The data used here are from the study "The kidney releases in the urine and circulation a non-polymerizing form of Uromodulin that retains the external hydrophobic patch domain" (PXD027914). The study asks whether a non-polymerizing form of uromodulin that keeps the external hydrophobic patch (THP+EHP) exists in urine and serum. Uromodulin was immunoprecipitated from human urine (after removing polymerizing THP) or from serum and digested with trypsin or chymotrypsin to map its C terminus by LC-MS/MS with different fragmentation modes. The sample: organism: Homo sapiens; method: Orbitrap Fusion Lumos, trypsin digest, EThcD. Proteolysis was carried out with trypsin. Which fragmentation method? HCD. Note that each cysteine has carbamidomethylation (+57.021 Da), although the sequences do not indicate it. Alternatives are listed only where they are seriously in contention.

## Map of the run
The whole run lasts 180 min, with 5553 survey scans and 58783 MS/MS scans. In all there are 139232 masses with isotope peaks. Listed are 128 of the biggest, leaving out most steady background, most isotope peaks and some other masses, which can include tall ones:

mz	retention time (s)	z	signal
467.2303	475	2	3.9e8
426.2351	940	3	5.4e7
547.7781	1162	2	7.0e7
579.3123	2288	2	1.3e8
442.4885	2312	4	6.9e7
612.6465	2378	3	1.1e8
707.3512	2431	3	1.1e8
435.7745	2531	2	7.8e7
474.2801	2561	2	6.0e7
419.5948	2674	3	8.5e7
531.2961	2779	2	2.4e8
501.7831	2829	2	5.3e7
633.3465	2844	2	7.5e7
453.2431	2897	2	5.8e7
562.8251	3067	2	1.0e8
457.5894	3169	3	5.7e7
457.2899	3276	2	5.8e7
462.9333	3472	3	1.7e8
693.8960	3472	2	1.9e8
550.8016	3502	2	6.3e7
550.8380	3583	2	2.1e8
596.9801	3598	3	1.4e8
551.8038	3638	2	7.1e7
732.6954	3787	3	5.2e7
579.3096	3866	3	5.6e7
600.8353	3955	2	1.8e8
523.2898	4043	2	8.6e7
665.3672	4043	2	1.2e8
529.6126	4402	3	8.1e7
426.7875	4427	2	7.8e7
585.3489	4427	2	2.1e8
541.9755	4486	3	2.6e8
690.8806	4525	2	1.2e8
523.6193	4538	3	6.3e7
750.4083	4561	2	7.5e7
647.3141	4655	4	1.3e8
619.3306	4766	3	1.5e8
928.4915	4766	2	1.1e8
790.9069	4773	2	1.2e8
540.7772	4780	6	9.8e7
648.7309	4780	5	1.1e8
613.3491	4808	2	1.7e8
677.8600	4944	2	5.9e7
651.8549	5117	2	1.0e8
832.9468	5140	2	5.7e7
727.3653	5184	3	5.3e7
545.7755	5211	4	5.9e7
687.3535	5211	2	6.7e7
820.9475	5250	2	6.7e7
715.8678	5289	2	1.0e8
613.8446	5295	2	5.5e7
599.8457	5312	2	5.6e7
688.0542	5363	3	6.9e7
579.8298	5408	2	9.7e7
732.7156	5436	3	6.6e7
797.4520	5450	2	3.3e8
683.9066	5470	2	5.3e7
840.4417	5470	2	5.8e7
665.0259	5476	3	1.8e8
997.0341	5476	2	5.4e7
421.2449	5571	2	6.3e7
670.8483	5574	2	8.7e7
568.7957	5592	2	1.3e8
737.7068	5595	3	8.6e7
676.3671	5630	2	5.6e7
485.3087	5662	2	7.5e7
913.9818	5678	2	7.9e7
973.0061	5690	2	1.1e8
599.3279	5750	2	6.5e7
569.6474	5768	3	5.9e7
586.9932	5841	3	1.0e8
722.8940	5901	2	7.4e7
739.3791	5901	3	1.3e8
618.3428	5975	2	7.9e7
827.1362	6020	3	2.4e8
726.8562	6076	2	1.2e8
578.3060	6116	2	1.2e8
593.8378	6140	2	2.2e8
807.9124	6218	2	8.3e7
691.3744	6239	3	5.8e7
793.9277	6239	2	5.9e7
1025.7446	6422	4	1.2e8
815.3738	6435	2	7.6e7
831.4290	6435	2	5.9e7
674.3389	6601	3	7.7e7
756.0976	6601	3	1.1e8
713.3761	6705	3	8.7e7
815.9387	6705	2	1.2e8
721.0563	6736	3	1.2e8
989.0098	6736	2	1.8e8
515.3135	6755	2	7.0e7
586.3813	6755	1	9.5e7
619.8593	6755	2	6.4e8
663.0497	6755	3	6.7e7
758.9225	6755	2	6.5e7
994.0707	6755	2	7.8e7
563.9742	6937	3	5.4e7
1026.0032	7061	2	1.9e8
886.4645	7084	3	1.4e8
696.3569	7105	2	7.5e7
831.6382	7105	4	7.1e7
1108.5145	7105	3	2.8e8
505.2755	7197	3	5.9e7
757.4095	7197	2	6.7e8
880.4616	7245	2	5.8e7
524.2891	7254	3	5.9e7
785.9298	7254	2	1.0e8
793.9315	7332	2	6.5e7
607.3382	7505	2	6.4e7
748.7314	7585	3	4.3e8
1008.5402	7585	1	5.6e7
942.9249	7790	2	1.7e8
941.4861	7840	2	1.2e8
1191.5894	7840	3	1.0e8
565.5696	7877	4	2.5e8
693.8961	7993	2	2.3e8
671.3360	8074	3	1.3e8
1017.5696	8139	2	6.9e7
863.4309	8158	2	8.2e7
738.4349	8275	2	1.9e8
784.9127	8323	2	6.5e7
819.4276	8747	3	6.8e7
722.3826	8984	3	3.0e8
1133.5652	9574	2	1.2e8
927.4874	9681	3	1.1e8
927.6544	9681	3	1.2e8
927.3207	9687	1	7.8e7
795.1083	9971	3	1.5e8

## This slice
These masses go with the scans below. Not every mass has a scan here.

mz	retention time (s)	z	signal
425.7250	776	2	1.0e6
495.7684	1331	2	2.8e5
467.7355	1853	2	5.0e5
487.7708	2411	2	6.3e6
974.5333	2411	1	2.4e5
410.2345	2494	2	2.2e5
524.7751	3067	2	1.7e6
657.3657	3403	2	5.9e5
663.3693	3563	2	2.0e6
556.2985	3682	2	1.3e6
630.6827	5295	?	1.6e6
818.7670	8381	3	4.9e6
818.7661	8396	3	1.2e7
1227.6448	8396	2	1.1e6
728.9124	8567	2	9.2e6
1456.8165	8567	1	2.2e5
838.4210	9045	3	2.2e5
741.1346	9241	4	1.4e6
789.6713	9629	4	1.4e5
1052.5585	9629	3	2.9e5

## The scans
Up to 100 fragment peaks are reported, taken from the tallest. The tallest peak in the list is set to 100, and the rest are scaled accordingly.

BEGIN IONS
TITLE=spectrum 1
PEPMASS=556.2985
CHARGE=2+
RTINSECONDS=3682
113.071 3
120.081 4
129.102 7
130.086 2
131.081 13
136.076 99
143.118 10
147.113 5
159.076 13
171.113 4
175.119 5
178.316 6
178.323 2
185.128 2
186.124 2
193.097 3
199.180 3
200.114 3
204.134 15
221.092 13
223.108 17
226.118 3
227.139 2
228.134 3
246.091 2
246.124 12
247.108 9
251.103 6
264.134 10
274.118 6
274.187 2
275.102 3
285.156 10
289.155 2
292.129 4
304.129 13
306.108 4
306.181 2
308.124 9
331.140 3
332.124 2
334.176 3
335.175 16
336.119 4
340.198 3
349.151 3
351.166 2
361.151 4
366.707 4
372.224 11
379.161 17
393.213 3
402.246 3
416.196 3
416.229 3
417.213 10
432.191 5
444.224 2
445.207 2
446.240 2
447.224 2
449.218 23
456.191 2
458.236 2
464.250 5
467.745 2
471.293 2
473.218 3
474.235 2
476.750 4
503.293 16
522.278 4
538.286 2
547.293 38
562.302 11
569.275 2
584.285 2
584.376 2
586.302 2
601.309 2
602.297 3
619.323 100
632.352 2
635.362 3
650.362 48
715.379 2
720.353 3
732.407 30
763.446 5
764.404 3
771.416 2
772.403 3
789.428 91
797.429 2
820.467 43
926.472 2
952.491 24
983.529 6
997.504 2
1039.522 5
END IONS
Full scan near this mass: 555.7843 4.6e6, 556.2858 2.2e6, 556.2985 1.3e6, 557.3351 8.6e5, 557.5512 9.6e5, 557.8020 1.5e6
Annotation: imm. F at 120.081, imm. Y at 136.076, y1+ at 175.119, a2+ at 264.134, b2-H2O+ at 274.118, y2+ at 274.187, b2-NH3+ at 275.102, b2+ at 292.129, b3-H2O+ at 331.140, b3-NH3+ at 332.124, internal-YGI at 334.176, b3+ at 349.151, y3+ at 402.246, b4-H2O+ at 444.224, b4-NH3+ at 445.207, y4+ at 503.293, precursor-H2O++ at 547.293, y5-H2O+ at 632.352, y5+ at 650.362, y6+ at 763.446, y7+ at 820.467, y8+ at 983.529
Plausible peptides: {"QYGIFTQVR": "fair, 75%", "QYGLFTQVR": "speculative, 25%"}
The sequence fits with Ile and with Leu.
Probable co-eluting peptide: ASYGIGLNMGK, charge 2, m/z 555.78; its peaks: y1+ at 147.113, b2+ at 159.076, y2+ at 204.134, y3+ at 335.175, b4+ at 379.161, y4+ at 449.218, y5+ at 562.302, y6+ at 619.323, y7+ at 732.407, y8+ at 789.428, y9+ at 952.491, y10+ at 1039.522

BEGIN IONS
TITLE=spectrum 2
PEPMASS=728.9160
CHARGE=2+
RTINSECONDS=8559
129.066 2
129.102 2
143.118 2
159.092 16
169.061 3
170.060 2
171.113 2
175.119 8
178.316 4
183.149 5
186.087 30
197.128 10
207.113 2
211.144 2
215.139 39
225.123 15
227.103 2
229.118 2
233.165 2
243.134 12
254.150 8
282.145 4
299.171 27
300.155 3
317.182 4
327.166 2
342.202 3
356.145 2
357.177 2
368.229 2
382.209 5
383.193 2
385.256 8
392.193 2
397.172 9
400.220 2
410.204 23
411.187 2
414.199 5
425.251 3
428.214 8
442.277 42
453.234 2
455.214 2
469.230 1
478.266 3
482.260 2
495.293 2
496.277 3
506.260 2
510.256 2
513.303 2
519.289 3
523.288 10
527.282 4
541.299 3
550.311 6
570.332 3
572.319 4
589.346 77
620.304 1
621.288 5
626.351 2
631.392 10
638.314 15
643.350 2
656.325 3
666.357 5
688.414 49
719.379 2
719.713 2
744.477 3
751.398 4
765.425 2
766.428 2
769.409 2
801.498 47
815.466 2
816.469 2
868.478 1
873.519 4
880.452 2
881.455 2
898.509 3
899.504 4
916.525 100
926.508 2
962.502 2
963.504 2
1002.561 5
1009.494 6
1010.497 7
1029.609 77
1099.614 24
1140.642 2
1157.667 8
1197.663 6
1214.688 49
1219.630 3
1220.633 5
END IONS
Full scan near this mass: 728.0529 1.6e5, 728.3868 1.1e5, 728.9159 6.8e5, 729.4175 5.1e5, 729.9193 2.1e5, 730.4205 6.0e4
Annotation: y1+ at 175.119, internal-PL-CO at 183.149, internal-GQ at 186.087, internal-PL at 211.144, a2+ at 215.139, b2-H2O+ at 225.123, internal-LD at 229.118, b2+ at 243.134, b3-H2O+ at 282.145, internal-LGQ at 299.171, b3+ at 300.155, internal-LDL at 342.202, internal-QLD at 357.177, y3-NH3+ at 368.229, y3+ at 385.256, a4+ at 400.220, b4-H2O+ at 410.204, b4-NH3+ at 411.187, internal-GQLD at 414.199, y4-NH3+ at 425.251, b4+ at 428.214, y4+ at 442.277, a5+ at 513.303, b5-H2O+ at 523.288, b5+ at 541.299, y10-H2O++ at 570.332, y5-NH3+ at 572.319, y5+ at 589.346, b6-H2O+ at 638.314, b6+ at 656.325, y6+ at 688.414, b7-H2O+ at 751.398, b7+ at 769.409, y7+ at 801.498, b8+ at 868.478, y8-H2O+ at 898.509, y8-NH3+ at 899.504, y8+ at 916.525, y9+ at 1029.609, y10-NH3+ at 1140.642, y10+ at 1157.667, y11-NH3+ at 1197.663, y11+ at 1214.688
Plausible peptides: {"ELGQLDLVFGPLR": "good, 90%"}
Probable co-eluting peptide: AVWPEELPLFVR, charge 2, m/z 728.40; its peaks: b2+ at 171.113, y5+ at 631.392, y6+ at 744.477, y7+ at 873.519, y8+ at 1002.561, y9+ at 1099.614

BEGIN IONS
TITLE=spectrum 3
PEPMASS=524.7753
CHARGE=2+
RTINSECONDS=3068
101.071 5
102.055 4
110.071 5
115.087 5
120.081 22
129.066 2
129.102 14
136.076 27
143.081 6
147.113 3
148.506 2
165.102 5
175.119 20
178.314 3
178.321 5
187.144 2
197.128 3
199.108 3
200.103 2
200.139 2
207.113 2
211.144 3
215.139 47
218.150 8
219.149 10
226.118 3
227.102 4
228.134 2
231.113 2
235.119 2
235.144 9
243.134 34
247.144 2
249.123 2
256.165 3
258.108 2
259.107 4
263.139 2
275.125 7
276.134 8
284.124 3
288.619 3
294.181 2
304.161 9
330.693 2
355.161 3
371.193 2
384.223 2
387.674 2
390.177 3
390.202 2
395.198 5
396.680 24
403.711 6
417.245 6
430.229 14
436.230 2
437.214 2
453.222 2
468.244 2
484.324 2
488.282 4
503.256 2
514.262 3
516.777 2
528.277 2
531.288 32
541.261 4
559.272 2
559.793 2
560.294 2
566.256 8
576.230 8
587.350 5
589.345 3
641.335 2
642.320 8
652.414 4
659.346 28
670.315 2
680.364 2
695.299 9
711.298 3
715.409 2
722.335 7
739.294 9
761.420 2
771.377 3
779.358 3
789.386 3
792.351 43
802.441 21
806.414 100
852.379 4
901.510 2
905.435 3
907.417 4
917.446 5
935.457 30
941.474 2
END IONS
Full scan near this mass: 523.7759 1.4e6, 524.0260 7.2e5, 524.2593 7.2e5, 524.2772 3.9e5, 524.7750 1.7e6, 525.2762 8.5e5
Annotation: imm. Q at 101.071, imm. E at 102.055, imm. F at 120.081, y1+ at 175.119, internal-NI-CO at 200.139, a2+ at 215.139, internal-NI at 228.134, b2+ at 243.134, internal-FQ at 276.134, y2+ at 304.161, internal-FQN at 390.177, b3+ at 390.202, y6-NH3++ at 395.198, y6++ at 403.711, y3+ at 417.245, y4-NH3+ at 514.262, y4+ at 531.288, y5-H2O+ at 641.335, y5-NH3+ at 642.320, y5+ at 659.346, y6-NH3+ at 789.386, y6+ at 806.414, y7-H2O+ at 917.446, y7+ at 935.457
Plausible peptides: {"LEFQNIER": "firm, 99%"}
Probable co-eluting peptide: HHWDYLYEPDAK, charge 3, m/z 525.24; its peaks: y1+ at 147.113, y2+ at 218.150, b2+ at 275.125, y4+ at 430.229, y5+ at 559.272, b4+ at 576.230, y6+ at 722.335, b5+ at 739.294, b6+ at 852.379

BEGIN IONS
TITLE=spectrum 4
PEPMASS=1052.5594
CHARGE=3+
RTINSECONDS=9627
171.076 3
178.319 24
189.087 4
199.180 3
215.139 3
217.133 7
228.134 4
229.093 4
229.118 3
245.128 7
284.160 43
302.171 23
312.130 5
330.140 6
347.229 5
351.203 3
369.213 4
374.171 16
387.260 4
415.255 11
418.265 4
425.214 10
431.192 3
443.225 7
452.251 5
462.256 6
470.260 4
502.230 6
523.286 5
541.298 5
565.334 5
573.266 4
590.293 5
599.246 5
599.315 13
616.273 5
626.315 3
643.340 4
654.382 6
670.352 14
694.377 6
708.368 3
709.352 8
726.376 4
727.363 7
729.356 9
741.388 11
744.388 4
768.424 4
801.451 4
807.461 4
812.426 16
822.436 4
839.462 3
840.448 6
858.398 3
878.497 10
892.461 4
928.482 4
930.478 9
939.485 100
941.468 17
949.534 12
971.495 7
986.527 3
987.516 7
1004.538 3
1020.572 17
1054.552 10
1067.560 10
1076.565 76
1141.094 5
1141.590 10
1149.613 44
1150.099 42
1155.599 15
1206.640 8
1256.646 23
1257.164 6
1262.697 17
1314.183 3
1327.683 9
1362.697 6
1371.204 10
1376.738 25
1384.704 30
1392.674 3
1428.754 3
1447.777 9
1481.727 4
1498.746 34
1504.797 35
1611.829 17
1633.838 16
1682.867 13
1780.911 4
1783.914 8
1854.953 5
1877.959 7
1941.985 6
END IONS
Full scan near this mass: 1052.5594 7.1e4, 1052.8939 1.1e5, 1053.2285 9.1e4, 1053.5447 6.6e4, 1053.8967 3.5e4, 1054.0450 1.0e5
Annotation: b2-H2O+ at 171.076, b2+ at 189.087, internal-TL at 215.139, internal-FP-CO at 217.133, internal-IN at 228.134, internal-NN at 229.093, internal-FP at 245.128, b3-H2O+ at 284.160, b3+ at 302.171, internal-NNT-H2O at 312.130, internal-NNT at 330.140, y3+ at 347.229, internal-PLSA at 369.213, a4+ at 387.260, b4+ at 415.255, internal-INNT at 443.225, y4+ at 462.256, internal-PLSAT at 470.260, internal-PLSATA at 541.298, y5+ at 599.315, b6-NH3+ at 626.315, b6+ at 643.340, y6+ at 670.352, b7-H2O+ at 726.376, b7-NH3+ at 727.363, y7+ at 741.388, b7+ at 744.388, y8+ at 812.426, b8-H2O+ at 839.462, b8-NH3+ at 840.448, y18++ at 892.461, y9+ at 941.468, y20++ at 971.495, b9-H2O+ at 986.527, b9-NH3+ at 987.516, b9+ at 1004.538, y10+ at 1054.552, y22-H2O++ at 1067.560, y22++ at 1076.565, y23-H2O++ at 1141.094, y23-NH3++ at 1141.590, y23++ at 1150.099, y11+ at 1155.599, y24++ at 1206.640, y12+ at 1256.646, y25++ at 1257.164, y26++ at 1314.183, y13+ at 1327.683, y27-NH3++ at 1362.697, y27++ at 1371.204, y14+ at 1384.704, y15-NH3+ at 1481.727, y15+ at 1498.746, y16+ at 1611.829, y17+ at 1682.867, y18+ at 1783.914, y19+ at 1854.953, y20+ at 1941.985
Plausible peptides: {"STLINNTLFPLSATALNGATTLEAAAHDSIK": "firm, 99%"}

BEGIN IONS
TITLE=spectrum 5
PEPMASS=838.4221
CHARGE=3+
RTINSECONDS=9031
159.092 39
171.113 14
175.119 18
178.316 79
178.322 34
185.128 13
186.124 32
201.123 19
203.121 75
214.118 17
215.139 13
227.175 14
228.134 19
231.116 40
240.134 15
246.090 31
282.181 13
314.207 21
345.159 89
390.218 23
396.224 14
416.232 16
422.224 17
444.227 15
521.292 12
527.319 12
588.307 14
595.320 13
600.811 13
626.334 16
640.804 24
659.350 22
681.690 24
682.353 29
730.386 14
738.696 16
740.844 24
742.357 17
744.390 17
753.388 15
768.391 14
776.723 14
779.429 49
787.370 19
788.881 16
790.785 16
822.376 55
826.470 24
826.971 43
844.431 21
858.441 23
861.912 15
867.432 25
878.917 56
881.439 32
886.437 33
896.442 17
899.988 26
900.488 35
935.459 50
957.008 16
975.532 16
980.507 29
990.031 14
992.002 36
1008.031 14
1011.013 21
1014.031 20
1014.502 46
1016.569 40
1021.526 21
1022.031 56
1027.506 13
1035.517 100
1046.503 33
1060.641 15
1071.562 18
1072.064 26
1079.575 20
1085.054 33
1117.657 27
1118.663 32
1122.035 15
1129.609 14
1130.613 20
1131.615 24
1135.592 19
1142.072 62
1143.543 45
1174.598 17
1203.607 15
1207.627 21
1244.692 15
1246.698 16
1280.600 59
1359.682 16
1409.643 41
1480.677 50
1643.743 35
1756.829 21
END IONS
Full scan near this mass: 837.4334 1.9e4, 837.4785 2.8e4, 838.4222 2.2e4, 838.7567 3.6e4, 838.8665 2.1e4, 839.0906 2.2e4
Annotation: y1+ at 175.119, internal-NV-CO at 186.124, internal-SL at 201.123, a2+ at 203.121, internal-NV at 214.118, internal-LI at 227.175, b2+ at 231.116, internal-MN at 246.090, internal-SLI at 314.207, b3+ at 345.159, a4+ at 416.232, b4+ at 444.227, y5+ at 595.320, b6-H2O+ at 626.334, y11++ at 640.804, y6+ at 682.353, y13++ at 740.844, y7+ at 753.388, y14++ at 822.376, y8+ at 867.432, y15++ at 878.917, y16++ at 935.459, y17++ at 992.002, y9+ at 1014.502, y18++ at 1035.517, y19++ at 1085.054, y20++ at 1142.072, y10+ at 1143.543, y11+ at 1280.600, y12+ at 1409.643, y13+ at 1480.677, y14+ at 1643.743, y15+ at 1756.829
Plausible peptides: {"VMNVSLILYAEHEFNASTFTAR": "firm, 99%"}

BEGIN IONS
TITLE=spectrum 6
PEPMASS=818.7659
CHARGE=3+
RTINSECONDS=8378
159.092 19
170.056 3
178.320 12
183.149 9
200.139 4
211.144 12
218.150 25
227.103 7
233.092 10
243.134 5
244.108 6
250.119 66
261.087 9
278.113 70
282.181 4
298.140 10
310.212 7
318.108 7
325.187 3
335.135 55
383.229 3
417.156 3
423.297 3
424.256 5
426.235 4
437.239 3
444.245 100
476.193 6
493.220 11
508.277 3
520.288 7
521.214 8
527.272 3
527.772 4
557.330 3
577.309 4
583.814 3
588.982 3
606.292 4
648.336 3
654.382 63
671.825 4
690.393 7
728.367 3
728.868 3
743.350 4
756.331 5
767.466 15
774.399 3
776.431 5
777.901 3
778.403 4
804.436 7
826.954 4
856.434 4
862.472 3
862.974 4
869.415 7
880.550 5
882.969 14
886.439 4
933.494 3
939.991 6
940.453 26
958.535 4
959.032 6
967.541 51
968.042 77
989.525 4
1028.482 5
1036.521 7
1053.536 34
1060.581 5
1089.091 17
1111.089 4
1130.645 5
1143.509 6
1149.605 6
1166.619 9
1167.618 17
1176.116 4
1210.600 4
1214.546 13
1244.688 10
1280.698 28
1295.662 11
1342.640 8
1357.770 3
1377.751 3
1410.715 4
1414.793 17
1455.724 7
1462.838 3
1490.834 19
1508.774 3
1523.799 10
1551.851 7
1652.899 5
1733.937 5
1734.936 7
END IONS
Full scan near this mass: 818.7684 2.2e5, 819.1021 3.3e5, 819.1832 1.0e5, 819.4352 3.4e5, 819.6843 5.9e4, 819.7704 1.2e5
Annotation: imm. W at 159.092, internal-PL-CO at 183.149, y2-H2O+ at 200.139, internal-PL at 211.144, y2+ at 218.150, internal-PE at 227.103, internal-GW at 244.108, a2+ at 250.119, b2-NH3+ at 261.087, b2+ at 278.113, internal-PLA at 282.181, internal-PEA at 298.140, b3-NH3+ at 318.108, b3+ at 335.135, internal-PLAT at 383.229, y4-H2O+ at 426.235, internal-PIPE at 437.239, y4+ at 444.245, a4+ at 493.220, internal-PIPEA at 508.277, internal-PLATH at 520.288, b4+ at 521.214, y5+ at 557.330, internal-PLATHG at 577.309, y6+ at 654.382, y7+ at 767.466, y14++ at 776.431, y15++ at 826.954, y16++ at 862.472, y16++ 13C at 862.974, y8+ at 880.550, y18-H2O++ at 958.535, y18-NH3++ at 959.032, y18++ at 967.541, y18++ 13C at 968.042, y19++ at 1060.581, y20++ at 1089.091, y10+ at 1130.645, b11+ at 1210.600, y11+ at 1244.688, y12+ at 1357.770, y13+ at 1414.793, y14+ at 1551.851, y15+ at 1652.899
Plausible peptides: {"NYGWPLATHGINYSLLPIPEAK": "firm, 98%"}
Probable co-eluting peptide: LFQDHDLALLEVNPLVIKADGDLHCLDAK, charge 4, m/z 818.93; its peaks: y5+ at 606.292, y6+ at 743.350, b6+ at 756.331, y7+ at 856.434, b7+ at 869.415, b8+ at 940.453, y9+ at 1028.482, b9+ at 1053.536, y10+ at 1143.509, b10+ at 1166.619, y11+ at 1214.546, b11+ at 1295.662, y12+ at 1342.640, y13+ at 1455.724, b13+ at 1508.774

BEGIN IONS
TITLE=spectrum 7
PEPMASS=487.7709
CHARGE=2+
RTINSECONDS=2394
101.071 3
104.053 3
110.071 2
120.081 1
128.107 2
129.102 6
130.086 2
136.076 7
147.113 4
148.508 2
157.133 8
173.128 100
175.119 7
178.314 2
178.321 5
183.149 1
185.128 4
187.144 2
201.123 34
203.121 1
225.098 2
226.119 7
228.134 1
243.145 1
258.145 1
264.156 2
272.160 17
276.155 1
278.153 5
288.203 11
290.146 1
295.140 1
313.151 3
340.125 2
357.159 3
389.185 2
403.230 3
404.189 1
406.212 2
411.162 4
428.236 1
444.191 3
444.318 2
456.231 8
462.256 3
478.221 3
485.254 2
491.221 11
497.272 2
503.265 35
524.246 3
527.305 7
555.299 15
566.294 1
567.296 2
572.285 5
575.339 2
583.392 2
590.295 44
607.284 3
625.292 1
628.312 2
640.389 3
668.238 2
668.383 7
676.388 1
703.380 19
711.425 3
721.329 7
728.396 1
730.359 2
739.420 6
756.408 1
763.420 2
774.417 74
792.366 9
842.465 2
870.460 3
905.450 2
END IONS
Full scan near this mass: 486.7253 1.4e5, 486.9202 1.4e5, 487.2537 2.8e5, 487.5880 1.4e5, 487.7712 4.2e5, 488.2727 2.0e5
Annotation: imm. Q at 101.071, imm. M at 104.053, y1-H2O+ at 129.102, y1-NH3+ at 130.086, y1+ at 147.113, internal-IA-CO at 157.133, a2+ at 173.128, internal-IA at 185.128, b2+ at 201.123, internal-PQ at 226.119, b3+ at 272.160, y2+ at 278.153, internal-SPQ-H2O at 295.140, internal-SPQ at 313.151, internal-PQM at 357.159, y3-NH3+ at 389.185, y3+ at 406.212, internal-SPQM at 444.191, y4-H2O+ at 485.254, y4+ at 503.265, y5-H2O+ at 572.285, y5+ at 590.295, y6+ at 703.380, y7-H2O+ at 756.408, y7+ at 774.417
Plausible peptides: {"SIAISPQMK": "firm, 99%"}
Probable co-eluting peptide: RGGQGVIAMVSNDR, charge 3, m/z 487.25; its peaks: y1+ at 175.119, y2+ at 290.146, y3+ at 404.189, b5+ at 456.231, y4+ at 491.221, b6+ at 555.299, b7+ at 668.383, y6+ at 721.329, b8+ at 739.420, y7+ at 792.366, b9+ at 870.460, y8+ at 905.450

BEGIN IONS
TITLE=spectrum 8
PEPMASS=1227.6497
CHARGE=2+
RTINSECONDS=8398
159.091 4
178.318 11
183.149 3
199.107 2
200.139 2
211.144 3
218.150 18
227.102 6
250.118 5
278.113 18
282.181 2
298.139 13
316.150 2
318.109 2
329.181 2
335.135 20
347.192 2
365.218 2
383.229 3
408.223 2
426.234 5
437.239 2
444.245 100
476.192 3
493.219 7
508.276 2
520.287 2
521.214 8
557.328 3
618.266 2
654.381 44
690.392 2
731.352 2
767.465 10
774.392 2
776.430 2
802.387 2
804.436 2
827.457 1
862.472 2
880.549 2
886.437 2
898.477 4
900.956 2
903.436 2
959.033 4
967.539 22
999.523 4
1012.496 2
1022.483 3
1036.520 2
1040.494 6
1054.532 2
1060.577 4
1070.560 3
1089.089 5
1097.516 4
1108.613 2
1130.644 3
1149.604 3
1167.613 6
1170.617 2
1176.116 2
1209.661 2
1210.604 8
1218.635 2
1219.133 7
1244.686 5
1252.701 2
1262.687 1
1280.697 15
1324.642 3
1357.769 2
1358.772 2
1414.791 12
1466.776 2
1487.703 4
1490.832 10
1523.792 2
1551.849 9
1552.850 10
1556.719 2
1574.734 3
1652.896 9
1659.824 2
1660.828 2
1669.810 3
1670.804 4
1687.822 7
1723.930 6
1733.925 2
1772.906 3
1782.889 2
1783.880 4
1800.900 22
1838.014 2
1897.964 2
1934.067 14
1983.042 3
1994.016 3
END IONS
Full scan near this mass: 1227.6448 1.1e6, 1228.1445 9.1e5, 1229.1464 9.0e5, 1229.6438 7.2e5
The same neutral mass as scan 6, in a different charge state and at about the same time. The peaks in common include scan 6's y13+, y14+, y14++, y15+, y16++, y18++, y19++ and y20++.
Annotation: imm. W at 159.091, internal-PL-CO at 183.149, internal-PE-CO at 199.107, y2-H2O+ at 200.139, internal-PL at 211.144, y2+ at 218.150, internal-PE at 227.102, a2+ at 250.118, b2+ at 278.113, internal-PLA at 282.181, internal-PEA at 298.139, b3-NH3+ at 318.109, y3-H2O+ at 329.181, b3+ at 335.135, y3+ at 347.192, internal-PLAT at 383.229, y4-H2O+ at 426.234, internal-PIPE at 437.239, y4+ at 444.245, a4+ at 493.219, internal-PIPEA at 508.276, internal-PLATH at 520.287, b4+ at 521.214, y5+ at 557.328, b5+ at 618.266, y6+ at 654.381, b6+ at 731.352, y7+ at 767.465, a7+ at 774.392, y14++ at 776.430, b7+ at 802.387, y16++ at 862.472, y8+ at 880.549, b16++ at 900.956, b8+ at 903.436, y18-NH3++ at 959.033, y18++ at 967.539, a9+ at 1012.496, b9-H2O+ at 1022.483, b9+ at 1040.494, y19++ at 1060.577, y20++ at 1089.089, b10+ at 1097.516, y10+ at 1130.644, y21++ at 1170.617, b11+ at 1210.604, precursor-H2O++ at 1218.635, precursor-NH3++ at 1219.133, y11+ at 1244.686, b12+ at 1324.642, y12+ at 1357.769, y12+ 13C at 1358.772, y13+ at 1414.791, b13+ at 1487.703, y14+ at 1551.849, y14+ 13C at 1552.850, b14-H2O+ at 1556.719, b14+ at 1574.734, y15+ at 1652.896, a15+ at 1659.824, a15+ 13C at 1660.828, b15-H2O+ at 1669.810, b15-NH3+ at 1670.804, b15+ at 1687.822, y16+ at 1723.930, a16+ at 1772.906, b16-H2O+ at 1782.889, b16-NH3+ at 1783.880, b16+ at 1800.900, b17+ at 1897.964, y18+ at 1934.067, b18-NH3+ at 1994.016
Plausible peptides: {"NYGWPLATHGINYSLLPIPEAK": "firm, 98%"}

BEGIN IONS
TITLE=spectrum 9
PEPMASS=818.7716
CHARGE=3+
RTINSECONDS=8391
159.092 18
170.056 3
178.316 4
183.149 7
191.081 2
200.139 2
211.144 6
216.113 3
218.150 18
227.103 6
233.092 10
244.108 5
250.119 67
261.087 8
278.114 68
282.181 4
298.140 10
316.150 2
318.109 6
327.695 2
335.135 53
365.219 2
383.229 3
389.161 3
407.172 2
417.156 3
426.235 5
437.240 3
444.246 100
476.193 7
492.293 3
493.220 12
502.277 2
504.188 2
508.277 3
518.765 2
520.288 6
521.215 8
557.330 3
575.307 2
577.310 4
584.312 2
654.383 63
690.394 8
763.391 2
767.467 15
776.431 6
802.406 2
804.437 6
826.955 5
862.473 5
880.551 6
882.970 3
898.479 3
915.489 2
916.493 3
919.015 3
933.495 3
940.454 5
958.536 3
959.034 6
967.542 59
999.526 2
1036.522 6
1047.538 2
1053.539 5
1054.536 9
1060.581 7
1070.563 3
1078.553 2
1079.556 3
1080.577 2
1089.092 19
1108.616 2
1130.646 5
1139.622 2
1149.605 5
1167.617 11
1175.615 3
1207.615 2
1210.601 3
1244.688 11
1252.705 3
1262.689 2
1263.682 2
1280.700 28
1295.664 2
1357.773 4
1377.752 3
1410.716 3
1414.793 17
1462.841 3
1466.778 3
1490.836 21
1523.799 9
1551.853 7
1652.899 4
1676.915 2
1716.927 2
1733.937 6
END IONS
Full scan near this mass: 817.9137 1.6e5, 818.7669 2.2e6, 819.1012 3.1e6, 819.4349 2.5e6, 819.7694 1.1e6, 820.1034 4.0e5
The same neutral mass as scan 8, at another charge and at about the same time. Recurring here: scan 8's y13+, y14+, y14++, y15+, y16++, y18++, y19++ and y20++.
Annotation: imm. W at 159.092, internal-PL-CO at 183.149, y2-H2O+ at 200.139, internal-PL at 211.144, internal-GW-CO at 216.113, y2+ at 218.150, internal-PE at 227.103, internal-GW at 244.108, a2+ at 250.119, b2-NH3+ at 261.087, b2+ at 278.114, internal-PLA at 282.181, internal-PEA at 298.140, b3-NH3+ at 318.109, y6++ at 327.695, b3+ at 335.135, internal-PLAT at 383.229, internal-YGW at 407.172, y4-H2O+ at 426.235, internal-PIPE at 437.240, y4+ at 444.246, a4+ at 493.220, b4-NH3+ at 504.188, internal-PIPEA at 508.277, internal-PLATH at 520.288, b4+ at 521.215, y5+ at 557.330, internal-PLATHG at 577.310, y6+ at 654.383, y7+ at 767.467, y14++ at 776.431, y15++ at 826.955, y16++ at 862.473, y8+ at 880.551, y17++ at 919.015, y18-H2O++ at 958.536, y18-NH3++ at 959.034, y18++ at 967.542, y19++ at 1060.581, y20-NH3++ at 1080.577, y20++ at 1089.092, y10+ at 1130.646, b11+ at 1210.601, y11+ at 1244.688, y12+ at 1357.773, y13+ at 1414.793, y14+ at 1551.853, y15+ at 1652.899
Plausible peptides: {"NYGWPLATHGINYSLLPIPEAK": "good, 90%"}

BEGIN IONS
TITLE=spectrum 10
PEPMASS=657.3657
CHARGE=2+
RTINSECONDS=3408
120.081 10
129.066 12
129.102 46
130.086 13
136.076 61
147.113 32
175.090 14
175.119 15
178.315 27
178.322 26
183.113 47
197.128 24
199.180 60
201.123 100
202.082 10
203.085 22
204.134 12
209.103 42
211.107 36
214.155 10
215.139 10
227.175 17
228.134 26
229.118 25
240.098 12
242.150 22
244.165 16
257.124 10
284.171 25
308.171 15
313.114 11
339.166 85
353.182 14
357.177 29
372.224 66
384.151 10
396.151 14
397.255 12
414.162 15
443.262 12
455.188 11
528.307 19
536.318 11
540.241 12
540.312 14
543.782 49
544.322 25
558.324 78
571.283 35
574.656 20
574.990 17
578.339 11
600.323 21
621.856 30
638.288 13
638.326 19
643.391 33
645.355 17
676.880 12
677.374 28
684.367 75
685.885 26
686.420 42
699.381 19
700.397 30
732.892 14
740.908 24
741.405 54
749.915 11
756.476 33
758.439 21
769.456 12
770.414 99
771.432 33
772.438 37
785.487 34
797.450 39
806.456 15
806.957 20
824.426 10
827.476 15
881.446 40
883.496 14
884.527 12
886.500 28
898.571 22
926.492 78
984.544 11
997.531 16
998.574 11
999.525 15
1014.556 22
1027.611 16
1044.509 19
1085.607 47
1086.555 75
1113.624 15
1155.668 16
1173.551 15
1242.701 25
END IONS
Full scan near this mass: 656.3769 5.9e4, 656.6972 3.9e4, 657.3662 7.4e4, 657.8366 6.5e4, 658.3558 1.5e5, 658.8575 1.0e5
Annotation: imm. F at 120.081, y1-H2O+ at 129.102, y1-NH3+ at 130.086, y1+ at 147.113, a2+ at 201.123, b2-H2O+ at 211.107, b2+ at 229.118, y2+ at 284.171, y3+ at 397.255, b5-H2O+ at 540.241, y4+ at 544.322, y5+ at 643.391, y6+ at 756.476, y7+ at 884.527, y8+ at 998.574, y9+ at 1085.607
Plausible peptides: {"EVSNQLVFLHK": "firm, 99%"}
Probable co-eluting peptide: AHVTKPVVSYIAGVTAPAGK, charge 3, m/z 656.04; its peaks: y2+ at 204.134, b2+ at 209.103, b3+ at 308.171, y4+ at 372.224, y5+ at 443.262, y8+ at 700.397, y9+ at 771.432

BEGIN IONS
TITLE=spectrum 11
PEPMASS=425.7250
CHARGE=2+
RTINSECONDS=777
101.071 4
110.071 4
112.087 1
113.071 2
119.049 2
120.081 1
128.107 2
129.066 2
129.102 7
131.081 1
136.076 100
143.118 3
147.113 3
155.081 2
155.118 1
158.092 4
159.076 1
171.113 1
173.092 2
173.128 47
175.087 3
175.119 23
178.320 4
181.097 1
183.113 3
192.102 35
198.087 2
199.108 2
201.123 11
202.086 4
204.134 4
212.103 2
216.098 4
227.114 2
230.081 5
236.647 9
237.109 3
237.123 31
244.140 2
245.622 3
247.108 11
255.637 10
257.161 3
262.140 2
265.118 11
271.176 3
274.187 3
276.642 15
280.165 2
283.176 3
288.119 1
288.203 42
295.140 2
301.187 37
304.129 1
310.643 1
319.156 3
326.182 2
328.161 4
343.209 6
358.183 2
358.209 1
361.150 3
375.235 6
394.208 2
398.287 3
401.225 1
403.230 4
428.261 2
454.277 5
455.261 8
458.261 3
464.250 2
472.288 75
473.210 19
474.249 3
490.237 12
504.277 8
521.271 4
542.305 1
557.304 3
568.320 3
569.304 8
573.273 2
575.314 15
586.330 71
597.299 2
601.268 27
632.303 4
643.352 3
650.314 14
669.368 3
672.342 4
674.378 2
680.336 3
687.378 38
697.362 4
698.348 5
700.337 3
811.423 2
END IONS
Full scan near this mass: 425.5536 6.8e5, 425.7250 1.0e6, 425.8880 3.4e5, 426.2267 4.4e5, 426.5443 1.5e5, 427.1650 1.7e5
Annotation: imm. R-NH3 at 112.087, imm. Y at 136.076, y1-NH3+ at 158.092, internal-PT-CO at 171.113, internal-TV-CO at 173.128, y1+ at 175.119, internal-PT-H2O at 181.097, internal-TV-H2O at 183.113, internal-TN-H2O at 198.087, internal-PT at 199.108, internal-TV at 201.123, internal-NP at 212.103, internal-TN at 216.098, y4++ at 236.647, a2+ at 237.123, b2-H2O+ at 247.108, y2-NH3+ at 257.161, b2+ at 265.118, y2+ at 274.187, y3-NH3+ at 358.209, b3-H2O+ at 361.150, y3+ at 375.235, y4-H2O+ at 454.277, y4-NH3+ at 455.261, y4+ at 472.288, y5-H2O+ at 568.320, y5-NH3+ at 569.304, y5+ at 586.330, y6-H2O+ at 669.368, y6+ at 687.378
Plausible peptides: {"YTNPTVR": "firm, 99%"}
Probable co-eluting peptide: SRNDQVATDIR, charge 3, m/z 425.55; its peaks: b2+ at 244.140, y2+ at 288.203, b3+ at 358.183, y3+ at 403.230, b4+ at 473.210, y4+ at 504.277, y5+ at 575.314, b5+ at 601.268, b6+ at 700.337

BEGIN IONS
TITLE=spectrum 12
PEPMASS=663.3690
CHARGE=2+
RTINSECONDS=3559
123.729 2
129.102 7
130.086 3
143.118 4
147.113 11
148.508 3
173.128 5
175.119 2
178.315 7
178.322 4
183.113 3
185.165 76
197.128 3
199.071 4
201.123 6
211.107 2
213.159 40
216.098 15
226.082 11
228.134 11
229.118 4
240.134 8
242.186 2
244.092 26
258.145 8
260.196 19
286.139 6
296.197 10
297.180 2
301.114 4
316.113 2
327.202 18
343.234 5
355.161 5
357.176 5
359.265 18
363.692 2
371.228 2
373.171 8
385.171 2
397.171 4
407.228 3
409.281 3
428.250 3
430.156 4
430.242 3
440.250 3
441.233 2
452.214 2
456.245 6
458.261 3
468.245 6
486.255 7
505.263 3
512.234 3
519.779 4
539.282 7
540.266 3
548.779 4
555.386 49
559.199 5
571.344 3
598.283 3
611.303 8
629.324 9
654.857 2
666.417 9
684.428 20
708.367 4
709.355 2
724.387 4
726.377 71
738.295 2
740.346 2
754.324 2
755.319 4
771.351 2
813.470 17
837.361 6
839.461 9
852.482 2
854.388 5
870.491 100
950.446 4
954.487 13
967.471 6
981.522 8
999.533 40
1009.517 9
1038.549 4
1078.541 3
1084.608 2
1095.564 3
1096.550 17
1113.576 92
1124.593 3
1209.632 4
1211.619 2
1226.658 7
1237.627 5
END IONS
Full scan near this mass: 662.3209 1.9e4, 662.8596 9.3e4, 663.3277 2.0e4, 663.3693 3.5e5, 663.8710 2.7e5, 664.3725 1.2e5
Annotation: y1-H2O+ at 129.102, y1-NH3+ at 130.086, y1+ at 147.113, a2+ at 185.165, internal-PV at 197.128, b2+ at 213.159, internal-NE-CO at 216.098, internal-NE-H2O at 226.082, internal-LN at 228.134, y2-H2O+ at 242.186, internal-NE at 244.092, y2+ at 260.196, internal-PVV at 296.197, internal-NEG at 301.114, internal-EGE at 316.113, b3+ at 327.202, internal-LNE at 357.176, y3+ at 359.265, internal-PVVL at 409.281, a4+ at 428.250, internal-NEGE at 430.156, b4+ at 456.245, y10-NH3++ at 548.779, y5+ at 555.386, precursor-NH3++ at 654.857, y6-H2O+ at 666.417, y6+ at 684.428, b7-NH3+ at 754.324, b7+ at 771.351, y7+ at 813.470, y8-H2O+ at 852.482, y8+ at 870.491, b9-NH3+ at 950.446, b9+ at 967.471, y9-H2O+ at 981.522, y9+ at 999.533, y10-H2O+ at 1095.564, y10-NH3+ at 1096.550, y10+ at 1113.576, y11-NH3+ at 1209.632, y11+ at 1226.658
Plausible peptides: {"VLNEGEEPVVLK": "firm, 99%"}

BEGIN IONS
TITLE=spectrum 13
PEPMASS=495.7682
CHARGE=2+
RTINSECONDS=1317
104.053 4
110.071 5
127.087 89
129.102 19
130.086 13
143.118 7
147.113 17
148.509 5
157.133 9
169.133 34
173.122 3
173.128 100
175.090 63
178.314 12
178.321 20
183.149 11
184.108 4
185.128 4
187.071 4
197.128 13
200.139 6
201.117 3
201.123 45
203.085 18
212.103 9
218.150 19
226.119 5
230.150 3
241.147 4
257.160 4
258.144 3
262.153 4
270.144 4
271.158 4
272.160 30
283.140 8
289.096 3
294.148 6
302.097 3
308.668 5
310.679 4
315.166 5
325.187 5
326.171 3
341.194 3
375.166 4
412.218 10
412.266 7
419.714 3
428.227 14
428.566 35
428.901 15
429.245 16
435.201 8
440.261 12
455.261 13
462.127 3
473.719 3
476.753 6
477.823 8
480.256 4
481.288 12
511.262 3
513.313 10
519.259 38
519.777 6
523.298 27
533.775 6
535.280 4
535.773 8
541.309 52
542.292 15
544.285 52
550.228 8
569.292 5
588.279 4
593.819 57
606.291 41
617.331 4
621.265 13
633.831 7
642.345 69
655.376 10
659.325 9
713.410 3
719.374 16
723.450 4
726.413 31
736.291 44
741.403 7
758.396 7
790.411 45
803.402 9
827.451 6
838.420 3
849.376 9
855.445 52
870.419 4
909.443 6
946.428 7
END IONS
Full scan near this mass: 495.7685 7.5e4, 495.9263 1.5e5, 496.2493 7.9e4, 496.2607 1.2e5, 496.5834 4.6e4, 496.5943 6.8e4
Relative to scan 7, the neutral mass is about 15.99 Da heavier. Recurring here: that scan's b2+, b3+ and y1+. Moved by the same mass: that scan's y2+ to 294.148, y4+ to 519.259, y5+ to 606.291, y6+ to 719.374, y7+ to 790.411.
Annotation: imm. M at 104.053, y1-H2O+ at 129.102, y1-NH3+ at 130.086, y1+ at 147.113, a2+ at 173.128, b2+ at 201.123, y2-CH4SO+ at 230.150, b3+ at 272.160, y2+ at 294.148, y4-CH4SO+ at 455.261, y4+ at 519.259, y5-CH4SO+ at 542.292, y5-H2O+ at 588.279, y5+ at 606.291, y6-CH4SO+ at 655.376, y6+ at 719.374, y7-CH4SO+ at 726.413, y7+ at 790.411
Plausible peptides: {"SIAISPQM(+15.99)K": "firm, 99%"}

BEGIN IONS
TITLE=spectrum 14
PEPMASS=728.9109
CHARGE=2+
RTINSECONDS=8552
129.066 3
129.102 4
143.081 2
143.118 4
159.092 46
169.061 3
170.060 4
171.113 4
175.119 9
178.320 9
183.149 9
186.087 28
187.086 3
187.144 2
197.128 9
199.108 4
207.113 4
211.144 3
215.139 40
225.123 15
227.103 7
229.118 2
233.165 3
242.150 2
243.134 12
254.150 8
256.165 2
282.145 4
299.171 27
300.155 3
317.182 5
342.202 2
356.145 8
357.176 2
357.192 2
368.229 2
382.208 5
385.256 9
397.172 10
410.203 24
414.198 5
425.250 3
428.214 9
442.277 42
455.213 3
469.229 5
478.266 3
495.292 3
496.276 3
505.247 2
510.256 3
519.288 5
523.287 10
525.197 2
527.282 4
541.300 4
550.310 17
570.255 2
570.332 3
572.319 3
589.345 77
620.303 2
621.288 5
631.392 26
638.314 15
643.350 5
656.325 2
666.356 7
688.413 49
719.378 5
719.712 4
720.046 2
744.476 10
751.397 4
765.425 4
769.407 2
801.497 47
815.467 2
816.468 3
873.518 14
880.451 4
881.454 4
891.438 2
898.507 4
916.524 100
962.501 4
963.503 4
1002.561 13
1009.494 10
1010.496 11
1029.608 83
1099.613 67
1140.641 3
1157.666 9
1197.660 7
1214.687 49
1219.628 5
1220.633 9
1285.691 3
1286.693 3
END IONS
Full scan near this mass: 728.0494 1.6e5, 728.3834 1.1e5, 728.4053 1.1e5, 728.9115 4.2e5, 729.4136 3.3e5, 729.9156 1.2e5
The same precursor as scan 2 and at about the same time. Shared peaks include scan 2's y4+, y5+, y6+, y7+, y8+, y9+, y10+ and y11+.
Annotation: y1+ at 175.119, internal-PL-CO at 183.149, internal-GQ at 186.087, internal-PL at 211.144, a2+ at 215.139, b2-H2O+ at 225.123, internal-LD at 229.118, internal-QL at 242.150, b2+ at 243.134, b3-H2O+ at 282.145, internal-LGQ at 299.171, b3+ at 300.155, internal-LDL at 342.202, internal-QLD at 357.176, y3-NH3+ at 368.229, y3+ at 385.256, b4-H2O+ at 410.203, internal-GQLD at 414.198, y4-NH3+ at 425.250, b4+ at 428.214, y4+ at 442.277, b5-H2O+ at 523.287, b5+ at 541.300, y10-H2O++ at 570.332, y5-NH3+ at 572.319, y5+ at 589.345, b6-H2O+ at 638.314, b6+ at 656.325, y6+ at 688.413, b7-H2O+ at 751.397, b7+ at 769.407, y7+ at 801.497, y8-H2O+ at 898.507, y8+ at 916.524, y9+ at 1029.608, y10-NH3+ at 1140.641, y10+ at 1157.666, y11-NH3+ at 1197.660, y11+ at 1214.687
Plausible peptides: {"ELGQLDLVFGPLR": "firm, 99%"}
Probable co-eluting peptide: AVWPEELPLFVR, charge 2, m/z 728.40; its peaks: b2+ at 171.113, b3+ at 357.192, y5+ at 631.392, y6+ at 744.476, y7+ at 873.518, y8+ at 1002.561, y9+ at 1099.613, y10+ at 1285.691

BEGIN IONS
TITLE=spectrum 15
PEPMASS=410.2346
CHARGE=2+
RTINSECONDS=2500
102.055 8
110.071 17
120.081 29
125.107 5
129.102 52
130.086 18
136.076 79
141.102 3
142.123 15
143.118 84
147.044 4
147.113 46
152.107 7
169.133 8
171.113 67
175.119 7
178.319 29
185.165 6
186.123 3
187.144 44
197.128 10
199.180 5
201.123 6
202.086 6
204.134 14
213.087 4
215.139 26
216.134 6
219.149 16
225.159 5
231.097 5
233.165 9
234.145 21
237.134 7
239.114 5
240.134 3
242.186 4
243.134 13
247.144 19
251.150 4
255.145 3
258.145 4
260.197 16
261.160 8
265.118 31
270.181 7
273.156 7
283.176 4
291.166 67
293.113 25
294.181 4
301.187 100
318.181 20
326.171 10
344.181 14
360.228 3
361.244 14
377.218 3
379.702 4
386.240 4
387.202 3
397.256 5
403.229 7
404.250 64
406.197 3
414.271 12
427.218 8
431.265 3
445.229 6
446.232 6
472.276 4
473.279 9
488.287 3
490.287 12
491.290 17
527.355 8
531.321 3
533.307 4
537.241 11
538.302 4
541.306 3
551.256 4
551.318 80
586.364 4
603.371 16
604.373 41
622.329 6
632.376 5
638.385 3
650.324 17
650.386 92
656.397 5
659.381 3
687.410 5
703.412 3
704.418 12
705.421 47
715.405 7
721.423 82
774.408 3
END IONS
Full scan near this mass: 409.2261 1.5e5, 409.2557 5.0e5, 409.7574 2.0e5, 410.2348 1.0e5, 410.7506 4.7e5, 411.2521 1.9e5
Annotation: imm. E at 102.055, y1-H2O+ at 129.102, y1-NH3+ at 130.086, imm. Y at 136.076, y1+ at 147.113, y2-H2O+ at 186.123, y2+ at 204.134, a2+ at 265.118, y3-H2O+ at 283.176, b2+ at 293.113, y3+ at 301.187, b3+ at 406.197, y4+ at 414.271, y5+ at 527.355, y6-H2O+ at 638.385, y6+ at 656.397
Plausible peptides: {"YEILPGK": "firm, 99%"}

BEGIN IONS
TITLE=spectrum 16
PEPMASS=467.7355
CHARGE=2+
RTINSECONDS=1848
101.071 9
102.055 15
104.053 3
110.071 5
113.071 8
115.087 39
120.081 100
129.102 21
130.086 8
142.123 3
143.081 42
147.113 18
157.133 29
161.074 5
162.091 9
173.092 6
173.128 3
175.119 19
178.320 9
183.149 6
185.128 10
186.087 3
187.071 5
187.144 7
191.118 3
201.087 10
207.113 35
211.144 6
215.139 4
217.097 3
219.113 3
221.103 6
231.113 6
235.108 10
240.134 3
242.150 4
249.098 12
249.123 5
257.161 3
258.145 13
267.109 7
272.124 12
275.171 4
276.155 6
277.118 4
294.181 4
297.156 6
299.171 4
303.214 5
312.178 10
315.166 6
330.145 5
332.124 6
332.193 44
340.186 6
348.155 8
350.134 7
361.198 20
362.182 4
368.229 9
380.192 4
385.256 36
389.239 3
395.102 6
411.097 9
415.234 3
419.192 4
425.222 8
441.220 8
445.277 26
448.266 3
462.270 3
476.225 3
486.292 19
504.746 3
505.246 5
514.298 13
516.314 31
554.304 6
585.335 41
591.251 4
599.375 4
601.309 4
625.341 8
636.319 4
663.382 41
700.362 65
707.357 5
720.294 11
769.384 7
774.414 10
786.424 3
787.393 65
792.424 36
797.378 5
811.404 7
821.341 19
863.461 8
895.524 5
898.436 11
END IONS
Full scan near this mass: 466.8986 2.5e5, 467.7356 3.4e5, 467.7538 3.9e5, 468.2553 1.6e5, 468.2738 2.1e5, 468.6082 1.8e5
Annotation: imm. E at 102.055, imm. F at 120.081, y1+ at 175.119, a2+ at 207.113, b2-H2O+ at 217.097, b2+ at 235.108, b3-H2O+ at 332.124, internal-EPL at 340.186, b3+ at 350.134, y3-NH3+ at 368.229, y3+ at 385.256, y4+ at 514.298, y5+ at 585.335, y6+ at 700.362, y7-H2O+ at 769.384, y7+ at 787.393
Plausible peptides: {"FSDAEPLR": "firm, 99%"}
Probable co-eluting peptide: AAEFAIGQK, charge 2, m/z 467.75; its peaks: b2+ at 143.081, y1+ at 147.113, b3+ at 272.124, y2+ at 275.171, y3+ at 332.193, b4+ at 419.192, y4+ at 445.277, y5+ at 516.314, y6+ at 663.382, y7+ at 792.424, y8+ at 863.461

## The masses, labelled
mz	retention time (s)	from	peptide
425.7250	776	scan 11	YTNPTVR
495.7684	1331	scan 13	SIAISPQM(+15.99)K
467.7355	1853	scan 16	FSDAEPLR
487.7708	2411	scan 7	SIAISPQMK
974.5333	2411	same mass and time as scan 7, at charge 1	SIAISPQMK
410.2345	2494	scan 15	YEILPGK
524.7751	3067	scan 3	LEFQNIER
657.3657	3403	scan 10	EVSNQLVFLHK
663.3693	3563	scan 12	VLNEGEEPVVLK
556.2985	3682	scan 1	QYGIFTQVR (I or L uncertain)
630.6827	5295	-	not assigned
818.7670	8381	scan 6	NYGWPLATHGINYSLLPIPEAK
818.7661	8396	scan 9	NYGWPLATHGINYSLLPIPEAK
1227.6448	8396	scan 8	NYGWPLATHGINYSLLPIPEAK
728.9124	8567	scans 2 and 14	ELGQLDLVFGPLR
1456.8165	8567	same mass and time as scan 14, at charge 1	ELGQLDLVFGPLR
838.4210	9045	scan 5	VMNVSLILYAEHEFNASTFTAR
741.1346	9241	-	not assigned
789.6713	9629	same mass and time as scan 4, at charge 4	STLINNTLFPLSATALNGATTLEAAAHDSIK
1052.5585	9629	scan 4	STLINNTLFPLSATALNGATTLEAAAHDSIK